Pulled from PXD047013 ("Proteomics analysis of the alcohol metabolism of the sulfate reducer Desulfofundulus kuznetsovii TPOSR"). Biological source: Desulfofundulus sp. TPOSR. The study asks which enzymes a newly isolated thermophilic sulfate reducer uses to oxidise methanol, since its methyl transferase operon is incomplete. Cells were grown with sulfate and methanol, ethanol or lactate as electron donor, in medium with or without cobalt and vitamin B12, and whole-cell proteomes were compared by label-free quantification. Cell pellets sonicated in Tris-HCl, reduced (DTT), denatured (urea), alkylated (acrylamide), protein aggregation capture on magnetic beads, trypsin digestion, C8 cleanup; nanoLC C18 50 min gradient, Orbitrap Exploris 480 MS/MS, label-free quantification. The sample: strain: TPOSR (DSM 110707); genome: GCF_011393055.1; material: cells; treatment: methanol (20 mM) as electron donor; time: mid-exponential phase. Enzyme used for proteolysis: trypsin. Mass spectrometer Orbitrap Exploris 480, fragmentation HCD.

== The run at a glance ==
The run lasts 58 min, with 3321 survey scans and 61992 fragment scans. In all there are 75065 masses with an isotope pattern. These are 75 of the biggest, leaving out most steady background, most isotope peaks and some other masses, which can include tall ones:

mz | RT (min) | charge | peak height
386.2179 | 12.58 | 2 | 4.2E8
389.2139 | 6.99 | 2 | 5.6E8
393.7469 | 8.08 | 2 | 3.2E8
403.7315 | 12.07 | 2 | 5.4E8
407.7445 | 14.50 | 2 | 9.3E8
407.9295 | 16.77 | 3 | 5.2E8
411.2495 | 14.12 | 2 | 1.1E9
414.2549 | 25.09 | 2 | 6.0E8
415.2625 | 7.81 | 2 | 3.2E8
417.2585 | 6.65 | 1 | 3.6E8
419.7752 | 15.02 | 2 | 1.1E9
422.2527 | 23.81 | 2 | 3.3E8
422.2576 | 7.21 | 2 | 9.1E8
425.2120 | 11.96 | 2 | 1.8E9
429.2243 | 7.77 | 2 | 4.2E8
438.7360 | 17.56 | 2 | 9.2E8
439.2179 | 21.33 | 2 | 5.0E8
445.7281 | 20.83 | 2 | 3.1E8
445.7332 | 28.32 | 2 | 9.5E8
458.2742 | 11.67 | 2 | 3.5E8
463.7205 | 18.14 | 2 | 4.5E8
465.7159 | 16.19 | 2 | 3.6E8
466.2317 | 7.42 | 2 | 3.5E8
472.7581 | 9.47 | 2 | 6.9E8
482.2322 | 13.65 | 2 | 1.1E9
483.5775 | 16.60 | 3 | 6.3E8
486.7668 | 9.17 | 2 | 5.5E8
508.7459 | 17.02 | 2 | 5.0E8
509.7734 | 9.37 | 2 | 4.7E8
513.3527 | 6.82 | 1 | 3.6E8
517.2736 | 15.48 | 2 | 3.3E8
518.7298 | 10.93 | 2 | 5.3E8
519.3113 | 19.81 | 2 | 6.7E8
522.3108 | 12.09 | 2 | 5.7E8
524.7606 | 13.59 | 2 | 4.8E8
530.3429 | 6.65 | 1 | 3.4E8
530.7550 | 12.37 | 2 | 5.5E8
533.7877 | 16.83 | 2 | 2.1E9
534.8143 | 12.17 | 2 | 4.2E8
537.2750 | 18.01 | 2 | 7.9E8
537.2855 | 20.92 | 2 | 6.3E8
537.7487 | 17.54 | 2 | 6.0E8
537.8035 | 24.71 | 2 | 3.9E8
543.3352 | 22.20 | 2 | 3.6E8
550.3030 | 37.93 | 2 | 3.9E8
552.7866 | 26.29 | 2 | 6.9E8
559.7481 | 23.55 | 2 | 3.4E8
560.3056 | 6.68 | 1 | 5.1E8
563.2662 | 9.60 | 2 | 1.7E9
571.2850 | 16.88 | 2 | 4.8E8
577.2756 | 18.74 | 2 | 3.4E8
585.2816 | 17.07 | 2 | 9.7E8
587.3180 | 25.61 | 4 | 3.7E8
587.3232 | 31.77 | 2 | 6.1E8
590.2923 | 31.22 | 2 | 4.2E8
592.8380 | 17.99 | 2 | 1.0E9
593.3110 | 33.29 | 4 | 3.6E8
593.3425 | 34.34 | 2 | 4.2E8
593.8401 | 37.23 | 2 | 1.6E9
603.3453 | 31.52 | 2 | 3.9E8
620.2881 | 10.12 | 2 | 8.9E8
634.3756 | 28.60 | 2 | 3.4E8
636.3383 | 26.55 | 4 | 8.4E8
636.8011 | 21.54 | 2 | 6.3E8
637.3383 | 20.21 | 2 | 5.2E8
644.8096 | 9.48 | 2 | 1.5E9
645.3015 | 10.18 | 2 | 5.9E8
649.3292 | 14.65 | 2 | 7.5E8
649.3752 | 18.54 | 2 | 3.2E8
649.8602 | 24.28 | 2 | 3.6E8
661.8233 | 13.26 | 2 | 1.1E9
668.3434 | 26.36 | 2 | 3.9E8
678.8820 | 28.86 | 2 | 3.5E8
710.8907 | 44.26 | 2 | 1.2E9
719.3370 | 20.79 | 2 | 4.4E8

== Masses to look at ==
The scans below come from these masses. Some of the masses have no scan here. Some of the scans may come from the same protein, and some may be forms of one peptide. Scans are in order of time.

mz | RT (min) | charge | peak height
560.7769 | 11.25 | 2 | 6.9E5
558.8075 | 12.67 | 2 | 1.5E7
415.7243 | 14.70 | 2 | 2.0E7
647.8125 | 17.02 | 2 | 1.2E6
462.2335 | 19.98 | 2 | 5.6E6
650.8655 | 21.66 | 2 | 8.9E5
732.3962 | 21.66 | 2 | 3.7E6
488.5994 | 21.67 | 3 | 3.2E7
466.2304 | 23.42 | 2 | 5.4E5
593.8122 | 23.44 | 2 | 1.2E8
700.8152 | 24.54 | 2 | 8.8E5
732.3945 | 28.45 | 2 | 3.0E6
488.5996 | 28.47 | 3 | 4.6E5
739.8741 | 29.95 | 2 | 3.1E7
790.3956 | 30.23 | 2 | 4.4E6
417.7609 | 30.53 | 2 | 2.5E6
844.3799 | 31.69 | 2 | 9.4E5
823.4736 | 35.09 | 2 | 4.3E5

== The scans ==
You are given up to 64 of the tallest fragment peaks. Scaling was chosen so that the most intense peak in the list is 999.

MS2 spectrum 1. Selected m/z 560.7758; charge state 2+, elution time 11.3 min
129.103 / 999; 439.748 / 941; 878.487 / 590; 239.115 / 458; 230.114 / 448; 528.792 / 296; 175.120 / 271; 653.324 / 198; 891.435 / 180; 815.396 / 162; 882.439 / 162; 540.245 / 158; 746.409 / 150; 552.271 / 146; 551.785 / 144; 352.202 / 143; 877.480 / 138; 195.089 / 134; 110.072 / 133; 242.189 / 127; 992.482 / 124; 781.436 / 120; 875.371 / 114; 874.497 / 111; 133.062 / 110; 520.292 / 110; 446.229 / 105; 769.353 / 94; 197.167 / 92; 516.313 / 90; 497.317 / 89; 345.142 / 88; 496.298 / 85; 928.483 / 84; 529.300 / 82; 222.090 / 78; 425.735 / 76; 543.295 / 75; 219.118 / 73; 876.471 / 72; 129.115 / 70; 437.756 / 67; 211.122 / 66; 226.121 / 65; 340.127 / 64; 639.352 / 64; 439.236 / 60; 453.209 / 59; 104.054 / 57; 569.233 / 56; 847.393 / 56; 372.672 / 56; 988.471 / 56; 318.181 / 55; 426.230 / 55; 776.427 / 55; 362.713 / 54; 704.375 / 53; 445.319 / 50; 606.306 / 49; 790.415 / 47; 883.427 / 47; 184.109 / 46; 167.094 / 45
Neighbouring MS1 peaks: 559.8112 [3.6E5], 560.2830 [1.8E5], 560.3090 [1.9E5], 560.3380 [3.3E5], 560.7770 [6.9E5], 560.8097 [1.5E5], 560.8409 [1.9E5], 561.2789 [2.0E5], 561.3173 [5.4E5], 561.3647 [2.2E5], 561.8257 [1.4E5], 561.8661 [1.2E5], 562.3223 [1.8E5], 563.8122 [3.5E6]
Match: THLSLSHNPD [medium, 75%]; other [very low, 25%]
Source protein: Formate--tetrahydrofolate ligase (fhs, A0A1M6DXT7, Desulfofundulus thermosubterraneus), if the peptide is right
Ion assignments: 239.115: b2 | 882.439: y8 | 552.271: parent-NH3^2 | 352.202: b3 | 110.072: imm. H | 769.353: y7 | 345.142: y3 | 211.122: a2 | 639.352: b6 | 439.236: b4 | 569.233: y5

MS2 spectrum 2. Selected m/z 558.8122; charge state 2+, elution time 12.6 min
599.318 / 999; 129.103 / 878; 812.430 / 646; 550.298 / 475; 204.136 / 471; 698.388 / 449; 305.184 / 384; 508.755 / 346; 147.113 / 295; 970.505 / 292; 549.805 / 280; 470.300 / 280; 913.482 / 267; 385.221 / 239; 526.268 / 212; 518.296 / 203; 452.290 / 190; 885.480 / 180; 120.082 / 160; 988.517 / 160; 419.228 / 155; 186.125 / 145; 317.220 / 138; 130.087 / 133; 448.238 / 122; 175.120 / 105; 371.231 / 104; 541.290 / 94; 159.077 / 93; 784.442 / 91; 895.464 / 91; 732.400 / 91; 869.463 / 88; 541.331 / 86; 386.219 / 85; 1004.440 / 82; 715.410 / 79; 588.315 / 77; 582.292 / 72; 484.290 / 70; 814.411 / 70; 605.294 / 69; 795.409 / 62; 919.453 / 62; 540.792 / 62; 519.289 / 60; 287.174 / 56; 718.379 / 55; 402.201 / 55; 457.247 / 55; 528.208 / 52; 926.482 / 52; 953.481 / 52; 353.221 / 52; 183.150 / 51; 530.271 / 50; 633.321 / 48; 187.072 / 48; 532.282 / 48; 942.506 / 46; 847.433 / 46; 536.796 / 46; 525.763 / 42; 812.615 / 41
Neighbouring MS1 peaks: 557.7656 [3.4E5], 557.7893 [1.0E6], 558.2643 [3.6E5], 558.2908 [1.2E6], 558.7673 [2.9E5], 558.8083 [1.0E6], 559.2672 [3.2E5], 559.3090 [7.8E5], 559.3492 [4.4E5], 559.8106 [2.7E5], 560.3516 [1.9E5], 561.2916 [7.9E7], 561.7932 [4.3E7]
Match: RIDVDVNTGK [fairly high, 90%]
Source protein: Formate--tetrahydrofolate ligase (fhs, A0A1M6DXT7, Desulfofundulus thermosubterraneus)
Ion assignments: 599.318: b5 | 129.103: y1-H2O | 812.430: b7 | 550.298: parent-NH3^2 | 204.136: y2 | 698.388: b6 | 305.184: y3 | 147.113: y1 | 970.505: b9 | 549.805: parent-H2O^2 | 913.482: b8 | 385.221: b3 | 518.296: y5 | 885.480: a8 | 419.228: y4 | 186.125: y2-H2O | 130.087: y1-NH3 | 448.238: b8-H2O^2 | 159.077: internal TG | 895.464: b8-H2O | 582.292: b5-NH3 | 484.290: b4 | 795.409: b7-NH3 | 287.174: y3-H2O | 402.201: y4-NH3 | 457.247: b8^2 | 953.481: b9-NH3 | 633.321: y6 | 942.506: a9

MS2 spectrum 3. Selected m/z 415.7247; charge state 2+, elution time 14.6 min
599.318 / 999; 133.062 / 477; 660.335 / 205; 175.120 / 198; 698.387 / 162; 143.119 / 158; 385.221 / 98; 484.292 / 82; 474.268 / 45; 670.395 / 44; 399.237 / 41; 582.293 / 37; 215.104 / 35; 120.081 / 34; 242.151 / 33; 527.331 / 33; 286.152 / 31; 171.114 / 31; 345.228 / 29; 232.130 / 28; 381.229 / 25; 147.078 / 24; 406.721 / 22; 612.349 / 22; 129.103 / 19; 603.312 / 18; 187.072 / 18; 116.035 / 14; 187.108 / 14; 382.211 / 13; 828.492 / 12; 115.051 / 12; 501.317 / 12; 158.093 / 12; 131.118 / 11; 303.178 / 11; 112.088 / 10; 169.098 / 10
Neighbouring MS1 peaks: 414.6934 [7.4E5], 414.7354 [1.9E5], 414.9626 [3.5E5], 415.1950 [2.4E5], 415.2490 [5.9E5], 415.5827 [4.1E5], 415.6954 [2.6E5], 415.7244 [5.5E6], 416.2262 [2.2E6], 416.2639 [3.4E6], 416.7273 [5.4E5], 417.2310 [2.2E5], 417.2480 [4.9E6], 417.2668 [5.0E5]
Relative to scan 2, this peptide measures about 286.17 Da lighter. Recurring here: scan 2's b3, b4, b5 and b6.
Match: RIDVDVN [fairly high, 90%]
Source protein: Formate--tetrahydrofolate ligase (fhs, A0A1M6DXT7, Desulfofundulus thermosubterraneus)
Ion assignments: 599.318: b5 | 133.062: y1 | 698.387: b6 | 385.221: b3 | 484.292: b4 | 670.395: a6 | 582.293: b5-NH3 | 215.104: y2-NH3 | 232.130: y2 | 406.721: parent-H2O^2 | 116.035: y1-NH3 | 115.051: y1-H2O | 112.088: imm. R-NH3

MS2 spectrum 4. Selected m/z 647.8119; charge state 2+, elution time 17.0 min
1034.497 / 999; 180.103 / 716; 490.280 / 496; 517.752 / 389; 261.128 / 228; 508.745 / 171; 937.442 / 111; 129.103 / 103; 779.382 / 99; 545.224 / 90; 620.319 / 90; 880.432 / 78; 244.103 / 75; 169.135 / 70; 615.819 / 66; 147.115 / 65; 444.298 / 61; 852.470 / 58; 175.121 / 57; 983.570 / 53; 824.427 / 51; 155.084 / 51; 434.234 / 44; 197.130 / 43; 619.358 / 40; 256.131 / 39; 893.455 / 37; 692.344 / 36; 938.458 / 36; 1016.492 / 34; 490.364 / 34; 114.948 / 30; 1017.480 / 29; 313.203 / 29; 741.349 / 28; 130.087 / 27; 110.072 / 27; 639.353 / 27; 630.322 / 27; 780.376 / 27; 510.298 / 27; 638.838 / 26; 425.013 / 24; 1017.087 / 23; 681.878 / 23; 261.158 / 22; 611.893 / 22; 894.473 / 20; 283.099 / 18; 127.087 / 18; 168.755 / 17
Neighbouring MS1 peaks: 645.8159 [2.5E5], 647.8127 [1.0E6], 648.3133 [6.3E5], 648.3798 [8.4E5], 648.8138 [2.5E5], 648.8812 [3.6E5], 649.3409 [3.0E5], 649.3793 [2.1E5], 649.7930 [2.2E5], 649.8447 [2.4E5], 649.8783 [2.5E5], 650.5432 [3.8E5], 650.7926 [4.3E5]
Match: LM[Oxidation]PGTSSDPAFR [high, 99%]
Source protein: Formate--tetrahydrofolate ligase (fhs, A0A1M6DXT7, Desulfofundulus thermosubterraneus)
Ion assignments: 1034.497: y10 | 490.280: y4 | 517.752: y10^2 | 261.128: b2 | 508.745: y10-H2O^2 | 937.442: y9 | 779.382: y7 | 545.224: internal PGTSSD | 880.432: y8 | 175.121: y1 | 155.084: internal PG | 197.130: b2-CH4SO | 256.131: internal PGT | 692.344: y6 | 1016.492: y10-H2O | 1017.480: y10-NH3 | 741.349: b8-CH4SO | 127.087: internal PG-CO

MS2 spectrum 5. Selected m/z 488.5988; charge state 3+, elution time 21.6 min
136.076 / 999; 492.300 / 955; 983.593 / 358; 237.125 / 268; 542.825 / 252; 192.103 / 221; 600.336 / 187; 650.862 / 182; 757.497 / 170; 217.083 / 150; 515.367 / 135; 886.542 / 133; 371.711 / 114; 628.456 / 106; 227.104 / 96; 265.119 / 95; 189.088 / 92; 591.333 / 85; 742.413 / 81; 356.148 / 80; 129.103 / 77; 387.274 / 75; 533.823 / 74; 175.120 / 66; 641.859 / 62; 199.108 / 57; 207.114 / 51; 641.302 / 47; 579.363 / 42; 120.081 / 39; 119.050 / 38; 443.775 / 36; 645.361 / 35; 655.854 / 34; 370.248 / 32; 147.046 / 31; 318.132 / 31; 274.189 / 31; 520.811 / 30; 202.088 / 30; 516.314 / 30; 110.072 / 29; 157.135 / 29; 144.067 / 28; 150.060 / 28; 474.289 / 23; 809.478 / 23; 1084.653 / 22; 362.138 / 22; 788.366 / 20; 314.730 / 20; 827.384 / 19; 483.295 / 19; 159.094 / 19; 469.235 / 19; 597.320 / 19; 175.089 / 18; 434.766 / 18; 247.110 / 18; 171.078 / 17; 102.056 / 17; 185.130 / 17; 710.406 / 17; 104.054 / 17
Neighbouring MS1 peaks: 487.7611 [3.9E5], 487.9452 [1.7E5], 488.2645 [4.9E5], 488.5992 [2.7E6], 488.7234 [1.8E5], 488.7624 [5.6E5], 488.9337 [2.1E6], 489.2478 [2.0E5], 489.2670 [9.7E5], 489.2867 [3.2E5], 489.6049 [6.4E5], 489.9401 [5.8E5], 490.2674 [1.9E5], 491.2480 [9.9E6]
Match: YTDTPEEIKLVR [high, 99%]
Source protein: Formate--tetrahydrofolate ligase (fhs, A0A1M6DXT7, Desulfofundulus thermosubterraneus)
Ion assignments: 136.076: imm. Y | 492.300: y8^2 | 983.593: y8 | 237.125: a2 | 542.825: y9^2 | 600.336: y10^2 | 650.862: y11^2 | 757.497: y6 | 217.083: internal TD | 515.367: y4 | 886.542: y7 | 628.456: y5 | 227.104: internal PE | 265.119: b2 | 189.088: internal TD-CO | 591.333: y10-H2O^2 | 356.148: internal PEE | 387.274: y3 | 533.823: y9-H2O^2 | 175.120: y1 | 641.859: y11-H2O^2 | 199.108: internal TP | 443.775: y7^2 | 370.248: y3-NH3 | 318.132: internal TDT | 274.189: y2 | 362.138: b3-H2O | 314.730: y5^2 | 483.295: y8-H2O^2 | 469.235: internal PEEI | 434.766: y7-H2O^2 | 247.110: b2-H2O | 102.056: imm. E

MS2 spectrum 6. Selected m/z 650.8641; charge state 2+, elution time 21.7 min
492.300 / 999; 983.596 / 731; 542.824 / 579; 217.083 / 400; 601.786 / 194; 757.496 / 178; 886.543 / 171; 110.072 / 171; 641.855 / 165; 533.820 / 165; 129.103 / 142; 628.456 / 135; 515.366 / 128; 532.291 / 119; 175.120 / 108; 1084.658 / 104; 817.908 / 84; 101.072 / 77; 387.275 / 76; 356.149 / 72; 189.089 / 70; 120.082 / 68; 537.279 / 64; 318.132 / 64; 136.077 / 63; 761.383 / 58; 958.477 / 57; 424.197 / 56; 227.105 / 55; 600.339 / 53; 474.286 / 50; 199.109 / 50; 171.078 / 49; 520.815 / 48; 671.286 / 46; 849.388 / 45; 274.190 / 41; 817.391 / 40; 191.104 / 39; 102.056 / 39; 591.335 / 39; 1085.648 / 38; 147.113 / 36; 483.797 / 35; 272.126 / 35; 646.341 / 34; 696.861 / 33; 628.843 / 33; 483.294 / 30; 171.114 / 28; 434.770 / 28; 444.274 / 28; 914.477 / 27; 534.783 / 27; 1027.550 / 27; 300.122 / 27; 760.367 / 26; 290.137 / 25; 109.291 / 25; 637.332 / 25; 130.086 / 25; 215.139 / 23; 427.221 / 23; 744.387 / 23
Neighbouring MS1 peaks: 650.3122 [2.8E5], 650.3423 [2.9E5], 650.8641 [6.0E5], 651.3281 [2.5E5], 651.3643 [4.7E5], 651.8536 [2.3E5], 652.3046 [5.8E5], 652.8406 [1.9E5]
Against scan 5, the neutral mass is about 163.06 Da lighter. The two peak together, so the shorter may have broken off the longer in the ion source. The peaks in common include that scan's y4, y5, y6, y7, y8, y8^2, y9^2 and y10^2.
Match: TDTPEEIKLVR [high, 99%]
Source protein: Formate--tetrahydrofolate ligase (fhs, A0A1M6DXT7, Desulfofundulus thermosubterraneus)
Ion assignments: 492.300: y8^2 | 983.596: y8 | 542.824: y9^2 | 217.083: b2 | 757.496: y6 | 886.543: y7 | 641.855: parent-H2O^2 | 533.820: y9-H2O^2 | 628.456: y5 | 515.366: y4 | 175.120: y1 | 387.275: y3 | 356.149: internal PEE | 189.089: a2 | 318.132: b3 | 227.105: internal PE | 600.339: y10^2 | 199.109: internal TP | 274.190: y2 | 102.056: imm. E | 591.335: y10-H2O^2 | 483.797: y8-H2O^2 M+1 | 483.294: y8-H2O^2 | 171.114: internal TP-CO | 434.770: y7-H2O^2 | 1027.550: b9 | 300.122: b3-H2O | 290.137: a3

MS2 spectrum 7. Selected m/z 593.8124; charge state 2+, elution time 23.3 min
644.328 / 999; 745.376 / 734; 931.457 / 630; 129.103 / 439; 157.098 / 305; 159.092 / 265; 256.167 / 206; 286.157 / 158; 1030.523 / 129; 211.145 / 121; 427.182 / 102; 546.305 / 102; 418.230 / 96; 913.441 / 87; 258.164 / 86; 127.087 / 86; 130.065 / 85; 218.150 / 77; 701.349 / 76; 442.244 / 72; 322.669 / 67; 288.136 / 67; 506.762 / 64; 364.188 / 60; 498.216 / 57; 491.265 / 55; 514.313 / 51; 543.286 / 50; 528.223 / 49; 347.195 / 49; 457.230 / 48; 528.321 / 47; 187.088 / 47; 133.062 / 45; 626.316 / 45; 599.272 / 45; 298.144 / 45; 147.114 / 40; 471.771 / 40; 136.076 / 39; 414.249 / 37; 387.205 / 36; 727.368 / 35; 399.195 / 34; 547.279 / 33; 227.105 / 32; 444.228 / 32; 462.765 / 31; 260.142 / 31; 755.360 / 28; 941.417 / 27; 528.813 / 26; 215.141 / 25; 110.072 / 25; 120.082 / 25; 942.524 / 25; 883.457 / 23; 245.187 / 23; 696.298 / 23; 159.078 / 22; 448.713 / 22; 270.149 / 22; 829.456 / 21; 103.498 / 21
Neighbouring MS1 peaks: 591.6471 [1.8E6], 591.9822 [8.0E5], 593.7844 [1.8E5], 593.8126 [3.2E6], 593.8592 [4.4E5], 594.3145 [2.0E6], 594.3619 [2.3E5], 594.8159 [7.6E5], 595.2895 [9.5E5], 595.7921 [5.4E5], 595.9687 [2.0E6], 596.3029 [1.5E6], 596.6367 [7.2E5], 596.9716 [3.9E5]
Match: GVVWTPEAEAK [high, 99%]
Source protein: Formate--tetrahydrofolate ligase (fhs, A0A1M6DXT7, Desulfofundulus thermosubterraneus)
Ion assignments: 644.328: y6 | 745.376: y7 | 931.457: y8 | 129.103: a2 | 157.098: b2 | 159.092: imm. W | 256.167: b3 | 286.157: internal VW | 1030.523: y9 | 427.182: internal PEAE | 418.230: y4 | 913.441: y8-H2O | 258.164: internal VW-CO | 218.150: y2 | 442.244: b4 | 322.669: y6^2 | 288.136: internal WT | 506.762: y9-H2O^2 | 364.188: y7-H2O^2 | 543.286: b5 | 347.195: y3 | 457.230: y8-H2O^2 | 626.316: y6-H2O | 298.144: internal PEA | 147.114: y1 | 414.249: a4 | 387.205: internal VWT | 727.368: y7-H2O | 547.279: y5 | 227.105: internal PE | 260.142: internal WT-CO

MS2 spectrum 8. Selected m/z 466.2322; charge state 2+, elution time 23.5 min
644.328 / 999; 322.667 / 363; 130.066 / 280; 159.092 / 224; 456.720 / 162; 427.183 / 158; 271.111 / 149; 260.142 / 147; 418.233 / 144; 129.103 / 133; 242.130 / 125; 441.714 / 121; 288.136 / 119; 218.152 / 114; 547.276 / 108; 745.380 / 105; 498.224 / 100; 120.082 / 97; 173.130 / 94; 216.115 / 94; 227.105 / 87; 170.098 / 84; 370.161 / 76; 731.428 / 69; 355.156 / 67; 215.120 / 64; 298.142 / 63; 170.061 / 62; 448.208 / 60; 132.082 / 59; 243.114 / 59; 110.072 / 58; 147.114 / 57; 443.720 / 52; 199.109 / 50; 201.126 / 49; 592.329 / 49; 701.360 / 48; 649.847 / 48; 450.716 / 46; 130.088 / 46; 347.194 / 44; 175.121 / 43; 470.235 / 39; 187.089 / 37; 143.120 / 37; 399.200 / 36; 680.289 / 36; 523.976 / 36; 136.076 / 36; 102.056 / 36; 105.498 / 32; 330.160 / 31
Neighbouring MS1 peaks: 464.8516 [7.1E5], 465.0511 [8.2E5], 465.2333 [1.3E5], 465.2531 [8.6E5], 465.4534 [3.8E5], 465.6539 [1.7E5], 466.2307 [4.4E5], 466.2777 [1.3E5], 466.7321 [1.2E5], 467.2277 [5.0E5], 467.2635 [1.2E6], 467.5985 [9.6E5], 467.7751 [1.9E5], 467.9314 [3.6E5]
Against scan 7, the neutral mass is about 255.16 Da lighter. The two peak together, so the shorter may have broken off the longer in the ion source. Shared peaks include scan 7's y1, y2, y3, y4, y5, y6, y6^2 and y7.
Match: WTPEAEAK [high, 99%]
Source protein: Formate--tetrahydrofolate ligase (fhs, A0A1M6DXT7, Desulfofundulus thermosubterraneus)
Ion assignments: 644.328: y6 | 322.667: y6^2 | 159.092: imm. W | 427.183: internal PEAE | 260.142: a2 | 418.233: y4 | 129.103: y1-H2O | 288.136: b2 | 218.152: y2 | 547.276: y5 | 745.380: y7 | 498.224: internal PEAEA | 227.105: internal PE | 298.142: internal PEA | 147.114: y1 | 199.109: internal TP | 201.126: y2-NH3 | 130.088: y1-NH3 | 347.194: y3 | 102.056: imm. E

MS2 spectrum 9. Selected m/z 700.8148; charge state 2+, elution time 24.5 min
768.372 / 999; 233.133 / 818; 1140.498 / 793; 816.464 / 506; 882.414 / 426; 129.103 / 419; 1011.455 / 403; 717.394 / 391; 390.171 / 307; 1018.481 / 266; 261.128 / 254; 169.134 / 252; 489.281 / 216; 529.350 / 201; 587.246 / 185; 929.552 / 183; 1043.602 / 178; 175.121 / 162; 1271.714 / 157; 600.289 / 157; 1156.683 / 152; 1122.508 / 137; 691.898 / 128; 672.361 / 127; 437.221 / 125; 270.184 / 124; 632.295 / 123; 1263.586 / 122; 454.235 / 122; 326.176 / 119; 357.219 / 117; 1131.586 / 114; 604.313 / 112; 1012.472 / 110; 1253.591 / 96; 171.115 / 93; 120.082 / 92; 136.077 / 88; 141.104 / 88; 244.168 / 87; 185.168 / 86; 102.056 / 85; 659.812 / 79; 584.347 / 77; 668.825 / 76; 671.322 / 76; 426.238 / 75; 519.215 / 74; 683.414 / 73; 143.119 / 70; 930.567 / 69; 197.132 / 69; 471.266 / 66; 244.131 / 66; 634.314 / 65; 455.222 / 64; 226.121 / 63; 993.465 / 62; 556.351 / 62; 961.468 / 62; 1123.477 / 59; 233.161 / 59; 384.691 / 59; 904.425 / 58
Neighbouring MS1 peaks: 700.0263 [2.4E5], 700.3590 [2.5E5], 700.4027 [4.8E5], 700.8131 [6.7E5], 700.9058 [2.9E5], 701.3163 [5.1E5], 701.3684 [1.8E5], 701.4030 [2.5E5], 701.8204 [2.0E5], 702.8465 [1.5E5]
Match: M[Oxidation]IEENPAYRDF [high, 99%]
Source protein: Formate--tetrahydrofolate ligase (fhs, A0A1M6DXT7, Desulfofundulus thermosubterraneus)
Ion assignments: 768.372: y6 | 233.133: a2 | 1140.498: y9 | 882.414: y7 | 1011.455: y8 | 390.171: b3 | 261.128: b2 | 600.289: y4 | 1122.508: y9-H2O | 437.221: y3 | 326.176: b3-CH4SO | 1253.591: y10 | 120.082: imm. F | 136.077: imm. Y | 102.056: imm. E | 671.322: y5 | 519.215: b4 | 993.465: y8-H2O | 1123.477: y9-NH3 | 384.691: y6^2

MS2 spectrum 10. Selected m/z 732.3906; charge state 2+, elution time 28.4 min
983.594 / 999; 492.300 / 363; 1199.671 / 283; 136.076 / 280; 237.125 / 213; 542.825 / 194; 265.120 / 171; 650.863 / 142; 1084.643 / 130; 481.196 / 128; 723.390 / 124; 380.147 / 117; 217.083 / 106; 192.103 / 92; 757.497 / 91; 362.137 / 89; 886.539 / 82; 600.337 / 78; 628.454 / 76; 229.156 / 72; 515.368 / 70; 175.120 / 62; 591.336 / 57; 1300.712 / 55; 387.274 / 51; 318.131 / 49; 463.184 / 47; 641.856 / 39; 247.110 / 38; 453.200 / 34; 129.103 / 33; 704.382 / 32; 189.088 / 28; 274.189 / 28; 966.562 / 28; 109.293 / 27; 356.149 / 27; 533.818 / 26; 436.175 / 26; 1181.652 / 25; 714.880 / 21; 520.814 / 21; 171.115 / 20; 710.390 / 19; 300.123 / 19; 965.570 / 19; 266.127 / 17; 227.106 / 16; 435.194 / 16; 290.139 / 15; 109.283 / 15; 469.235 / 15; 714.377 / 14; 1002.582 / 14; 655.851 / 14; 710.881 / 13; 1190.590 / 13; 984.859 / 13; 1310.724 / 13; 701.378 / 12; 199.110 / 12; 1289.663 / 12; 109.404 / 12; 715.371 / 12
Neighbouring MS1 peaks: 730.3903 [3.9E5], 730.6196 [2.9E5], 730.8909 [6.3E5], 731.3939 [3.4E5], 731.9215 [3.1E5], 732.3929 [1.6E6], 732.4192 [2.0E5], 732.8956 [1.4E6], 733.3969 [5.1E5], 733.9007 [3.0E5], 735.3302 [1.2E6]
Same neutral mass as scan 5, at another charge, but 7 min later. Shared peaks include scan 5's y5, y6, y7, y8, y8^2, y9^2, y10^2 and y11^2.
Match: YTDTPEEIKLVR [fairly high, 90%]
Source protein: Formate--tetrahydrofolate ligase (fhs, A0A1M6DXT7, Desulfofundulus thermosubterraneus)
Ion assignments: 983.594: y8 | 492.300: y8^2 | 1199.671: y10 | 136.076: imm. Y | 237.125: a2 | 542.825: y9^2 | 265.120: b2 | 650.863: y11^2 | 1084.643: y9 | 481.196: b4 | 723.390: parent-H2O^2 | 380.147: b3 | 217.083: internal TD | 757.497: y6 | 362.137: b3-H2O | 886.539: y7 | 600.337: y10^2 | 628.454: y5 | 515.368: y4 | 175.120: y1 | 591.336: y10-H2O^2 | 1300.712: y11 | 387.274: y3 | 318.131: internal TDT | 463.184: b4-H2O | 641.856: y11-H2O^2 | 247.110: b2-H2O | 453.200: a4 | 189.088: internal TD-CO | 274.189: y2 | 966.562: y8-NH3 | 356.149: internal PEE | 533.818: y9-H2O^2 | 1181.652: y10-H2O | 171.115: internal TP-CO | 300.123: internal TDT-H2O | 227.106: internal PE | 469.235: internal PEEI | 1190.590: b10 | 199.110: internal TP | 1289.663: b11

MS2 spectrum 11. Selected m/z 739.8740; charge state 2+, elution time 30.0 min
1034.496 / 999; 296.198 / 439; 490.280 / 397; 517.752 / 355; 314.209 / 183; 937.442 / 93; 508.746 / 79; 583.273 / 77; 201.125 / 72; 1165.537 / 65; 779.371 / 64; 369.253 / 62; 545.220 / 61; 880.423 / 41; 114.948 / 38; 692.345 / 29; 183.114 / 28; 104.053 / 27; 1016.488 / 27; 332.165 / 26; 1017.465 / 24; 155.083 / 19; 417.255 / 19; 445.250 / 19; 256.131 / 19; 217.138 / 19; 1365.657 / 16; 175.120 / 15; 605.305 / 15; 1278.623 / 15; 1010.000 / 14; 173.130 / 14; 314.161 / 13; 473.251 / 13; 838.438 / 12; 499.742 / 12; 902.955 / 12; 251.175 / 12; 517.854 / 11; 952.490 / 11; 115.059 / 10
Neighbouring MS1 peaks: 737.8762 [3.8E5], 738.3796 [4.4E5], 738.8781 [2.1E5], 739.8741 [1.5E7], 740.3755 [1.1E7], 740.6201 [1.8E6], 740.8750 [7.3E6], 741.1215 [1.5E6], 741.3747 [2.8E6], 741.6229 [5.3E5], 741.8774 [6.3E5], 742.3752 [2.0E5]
Relative to scan 4, the neutral mass is about 184.12 Da heavier. The peaks in common include that scan's y1, y4, y6, y7, y8, y9, y10 and y10^2. Shifted by that mass: that scan's b2 to 445.250 (b4 here).
Match: ISLMPGTSSDPAFR [high, 99%]
Source protein: Formate--tetrahydrofolate ligase (fhs, A0A1M6DXT7, Desulfofundulus thermosubterraneus)
Ion assignments: 1034.496: y10 | 296.198: b3-H2O | 490.280: y4 | 517.752: y10^2 | 314.209: b3 | 937.442: y9 | 508.746: y10-H2O^2 | 583.273: y11^2 | 201.125: b2 | 1165.537: y11 | 779.371: y7 | 545.220: internal PGTSSD | 880.423: y8 | 692.345: y6 | 183.114: b2-H2O | 104.053: imm. M | 1016.488: y10-H2O | 332.165: internal SLM | 1017.465: y10-NH3 | 155.083: internal PG | 417.255: a4 | 445.250: b4 | 256.131: internal PGT | 1365.657: y13 | 175.120: y1 | 605.305: y5 | 1278.623: y12 | 173.130: a2 | 473.251: y4-NH3

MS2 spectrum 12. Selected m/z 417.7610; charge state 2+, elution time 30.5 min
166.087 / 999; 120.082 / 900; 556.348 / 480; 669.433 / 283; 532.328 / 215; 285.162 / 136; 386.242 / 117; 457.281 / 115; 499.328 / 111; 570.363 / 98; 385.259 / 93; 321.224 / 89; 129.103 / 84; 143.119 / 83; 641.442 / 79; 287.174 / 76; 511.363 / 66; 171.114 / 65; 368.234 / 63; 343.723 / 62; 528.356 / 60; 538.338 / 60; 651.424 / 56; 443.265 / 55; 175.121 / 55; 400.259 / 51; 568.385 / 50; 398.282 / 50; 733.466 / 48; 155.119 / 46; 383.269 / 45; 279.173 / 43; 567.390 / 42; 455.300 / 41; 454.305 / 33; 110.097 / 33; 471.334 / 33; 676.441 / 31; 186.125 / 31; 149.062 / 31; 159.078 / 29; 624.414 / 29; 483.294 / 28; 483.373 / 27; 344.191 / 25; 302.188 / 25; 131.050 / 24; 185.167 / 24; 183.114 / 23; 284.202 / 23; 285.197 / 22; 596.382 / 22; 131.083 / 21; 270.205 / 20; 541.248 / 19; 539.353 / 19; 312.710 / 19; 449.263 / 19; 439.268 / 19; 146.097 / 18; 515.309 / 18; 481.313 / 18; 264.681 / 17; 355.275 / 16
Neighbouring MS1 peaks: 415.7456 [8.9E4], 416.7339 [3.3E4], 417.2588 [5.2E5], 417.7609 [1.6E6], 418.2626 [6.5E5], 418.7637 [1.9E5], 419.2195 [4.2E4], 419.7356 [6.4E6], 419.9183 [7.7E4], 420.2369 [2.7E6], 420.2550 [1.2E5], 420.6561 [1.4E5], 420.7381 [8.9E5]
Match: TGKVIGLF [low, 50%]; TGKVLGLF [low, 50%]
Mass alone cannot separate the I and L versions.
Source protein: Formate--tetrahydrofolate ligase (fhs, A0A1M6DXT7, Desulfofundulus thermosubterraneus)
Ion assignments, assuming the first: 166.087: y1 | 120.082: imm. F | 556.348: b6 | 669.433: b7 | 386.242: b4 | 499.328: b5 | 143.119: internal IG-CO | 641.442: a7 | 287.174: b3 | 171.114: internal IG | 368.234: b4-H2O | 528.356: a6 | 538.338: b6-H2O | 651.424: b7-H2O | 398.282: internal GKVI | 733.466: y7 | 383.269: internal VIGL | 279.173: y2 | 471.334: a5 | 676.441: y6 | 186.125: internal GK | 159.078: b2 | 285.197: internal GKV | 131.083: a2 | 481.313: b5-H2O

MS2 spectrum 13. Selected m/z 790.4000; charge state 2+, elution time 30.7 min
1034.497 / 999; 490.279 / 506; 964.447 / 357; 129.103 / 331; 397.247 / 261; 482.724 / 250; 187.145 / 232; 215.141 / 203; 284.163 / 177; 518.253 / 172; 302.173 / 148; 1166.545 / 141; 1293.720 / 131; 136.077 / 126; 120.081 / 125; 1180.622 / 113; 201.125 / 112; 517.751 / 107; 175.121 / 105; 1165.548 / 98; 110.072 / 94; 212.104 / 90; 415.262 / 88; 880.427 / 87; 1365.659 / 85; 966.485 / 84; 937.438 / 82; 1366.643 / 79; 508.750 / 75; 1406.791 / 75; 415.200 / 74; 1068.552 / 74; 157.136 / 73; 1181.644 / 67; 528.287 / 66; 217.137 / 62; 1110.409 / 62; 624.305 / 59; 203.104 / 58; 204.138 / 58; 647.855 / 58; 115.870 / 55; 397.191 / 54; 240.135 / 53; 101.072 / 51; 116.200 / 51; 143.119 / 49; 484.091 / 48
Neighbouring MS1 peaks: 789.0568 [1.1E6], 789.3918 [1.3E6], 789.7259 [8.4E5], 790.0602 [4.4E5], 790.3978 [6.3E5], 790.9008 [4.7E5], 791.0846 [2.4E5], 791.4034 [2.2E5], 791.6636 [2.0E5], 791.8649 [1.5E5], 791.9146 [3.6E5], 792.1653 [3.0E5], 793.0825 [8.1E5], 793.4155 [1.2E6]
Against scan 11, this peptide measures about 101.05 Da heavier. Recurring here: scan 11's y1, y4, y8, y9, y10, y10^2, y11 and y13. Shifted by that mass: that scan's b2 to 302.173 (b3 here), b3 to 415.262 (b4 here).
Match: TISLMPGTSSDPAFR [high, 99%]
Source protein: Formate--tetrahydrofolate ligase (fhs, A0A1M6DXT7, Desulfofundulus thermosubterraneus)
Ion assignments: 1034.497: y10 | 490.279: y4 | 397.247: b4-H2O | 187.145: a2 | 215.141: b2 | 284.163: b3-H2O | 302.173: b3 | 1166.545: y11 M+1 | 120.081: imm. F | 201.125: internal IS | 517.751: y10^2 | 175.121: y1 | 1165.548: y11 | 415.262: b4 | 880.427: y8 | 1365.659: y13 | 937.438: y9 | 508.750: y10-H2O^2 | 528.287: b5-H2O

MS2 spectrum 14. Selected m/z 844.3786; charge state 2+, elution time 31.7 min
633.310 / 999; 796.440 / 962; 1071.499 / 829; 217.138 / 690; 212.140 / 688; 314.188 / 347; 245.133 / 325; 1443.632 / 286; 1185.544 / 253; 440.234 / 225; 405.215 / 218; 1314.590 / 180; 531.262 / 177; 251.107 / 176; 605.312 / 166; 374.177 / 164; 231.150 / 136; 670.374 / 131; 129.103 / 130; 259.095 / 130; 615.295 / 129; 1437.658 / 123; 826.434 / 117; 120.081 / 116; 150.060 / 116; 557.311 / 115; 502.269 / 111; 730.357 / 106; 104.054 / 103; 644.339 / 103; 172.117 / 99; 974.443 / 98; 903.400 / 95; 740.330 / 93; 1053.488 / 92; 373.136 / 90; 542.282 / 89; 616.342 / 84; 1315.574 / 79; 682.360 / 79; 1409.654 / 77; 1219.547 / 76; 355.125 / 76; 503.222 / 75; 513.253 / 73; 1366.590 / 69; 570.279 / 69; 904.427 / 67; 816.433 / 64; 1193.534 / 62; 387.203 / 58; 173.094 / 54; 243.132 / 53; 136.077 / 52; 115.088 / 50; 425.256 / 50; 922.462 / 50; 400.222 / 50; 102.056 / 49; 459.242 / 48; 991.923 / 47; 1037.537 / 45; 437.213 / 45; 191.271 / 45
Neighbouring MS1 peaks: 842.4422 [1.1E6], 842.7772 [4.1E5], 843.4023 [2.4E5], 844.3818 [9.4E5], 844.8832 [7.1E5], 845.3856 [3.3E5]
Match: MIEENPAYRDFATM [high, 99%]
Source protein: Formate--tetrahydrofolate ligase (fhs, A0A1M6DXT7, Desulfofundulus thermosubterraneus)
Ion assignments: 1071.499: y9 | 217.138: a2 | 245.133: b2 | 1443.632: y12 | 1185.544: y10 | 1314.590: y11 | 251.107: y2 | 374.177: b3 | 1437.658: b12 | 120.081: imm. F | 150.060: y1 | 104.054: imm. M | 974.443: y8 | 903.400: y7 | 1053.488: y9-H2O | 373.136: internal EEN | 1409.654: a12 | 1219.547: b10 | 355.125: internal EEN-H2O | 503.222: b4 | 136.077: imm. Y | 102.056: imm. E

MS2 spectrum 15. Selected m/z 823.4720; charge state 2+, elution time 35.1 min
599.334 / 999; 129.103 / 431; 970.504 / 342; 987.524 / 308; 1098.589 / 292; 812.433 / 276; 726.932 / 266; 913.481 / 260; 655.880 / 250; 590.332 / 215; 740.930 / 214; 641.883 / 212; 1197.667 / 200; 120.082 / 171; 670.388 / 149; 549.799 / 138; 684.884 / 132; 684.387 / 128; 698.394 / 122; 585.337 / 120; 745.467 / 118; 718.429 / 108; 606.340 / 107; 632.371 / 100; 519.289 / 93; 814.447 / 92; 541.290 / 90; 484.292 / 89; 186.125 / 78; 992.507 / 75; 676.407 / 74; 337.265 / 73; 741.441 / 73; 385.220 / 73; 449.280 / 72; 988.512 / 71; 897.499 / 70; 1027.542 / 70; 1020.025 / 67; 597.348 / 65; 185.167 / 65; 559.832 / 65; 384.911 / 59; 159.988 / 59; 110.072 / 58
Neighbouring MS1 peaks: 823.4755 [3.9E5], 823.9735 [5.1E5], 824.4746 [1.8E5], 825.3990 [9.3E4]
Against scan 2, this peptide measures about 529.32 Da heavier. Shared peaks include scan 2's b3, b4, b6, b7, b8 and b9.
Match: RIDVDVNTGKVIGLF [high, 99%]
Source protein: Formate--tetrahydrofolate ligase (fhs, A0A1M6DXT7, Desulfofundulus thermosubterraneus)
Ion assignments: 599.334: b11^2 | 970.504: b9 | 1098.589: b10 | 812.433: b7 | 913.481: b8 | 655.880: b12^2 | 590.332: b11-H2O^2 | 740.930: b14^2 | 1197.667: b11 | 120.082: imm. F | 670.388: a6 | 549.799: b10^2 | 684.884: b13^2 M+1 | 684.387: b13^2 | 698.394: b6 | 541.290: b10-NH3^2 | 484.292: b4 | 186.125: internal GK | 385.220: b3 | 449.280: y4

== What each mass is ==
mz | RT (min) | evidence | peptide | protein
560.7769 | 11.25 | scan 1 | THLSLSHNPD (uncertain) | fhs, if the peptide is right
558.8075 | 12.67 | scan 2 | RIDVDVNTGK | fhs
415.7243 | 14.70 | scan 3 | RIDVDVN | fhs
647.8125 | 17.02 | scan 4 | LM[Oxidation]PGTSSDPAFR | fhs
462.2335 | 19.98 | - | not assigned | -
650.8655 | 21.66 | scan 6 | TDTPEEIKLVR | fhs
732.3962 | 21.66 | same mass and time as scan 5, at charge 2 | YTDTPEEIKLVR | fhs
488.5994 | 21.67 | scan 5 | YTDTPEEIKLVR | fhs
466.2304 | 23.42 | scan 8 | WTPEAEAK | fhs
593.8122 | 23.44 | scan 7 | GVVWTPEAEAK | fhs
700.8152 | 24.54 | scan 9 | M[Oxidation]IEENPAYRDF | fhs
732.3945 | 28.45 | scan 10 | YTDTPEEIKLVR | fhs
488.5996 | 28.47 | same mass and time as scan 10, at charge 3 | YTDTPEEIKLVR | fhs
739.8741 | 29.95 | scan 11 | ISLMPGTSSDPAFR | fhs
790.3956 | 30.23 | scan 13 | TISLMPGTSSDPAFR | fhs
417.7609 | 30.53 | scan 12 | TGKVIGLF (I or L uncertain) | fhs
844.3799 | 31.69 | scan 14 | MIEENPAYRDFATM | fhs
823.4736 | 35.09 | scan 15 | RIDVDVNTGKVIGLF | fhs

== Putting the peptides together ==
- Scans 2, 3, 4, 5, 6, 7, 8, 9, 10, 11, 12, 13, 14 and 15: 13 peptides of Formate--tetrahydrofolate ligase (fhs, A0A1M6DXT7, Desulfofundulus thermosubterraneus). These scans cover residues 411-422, 488-498, 501-514 and 557-586 of its 586 residues. Scan 1 may belong here too.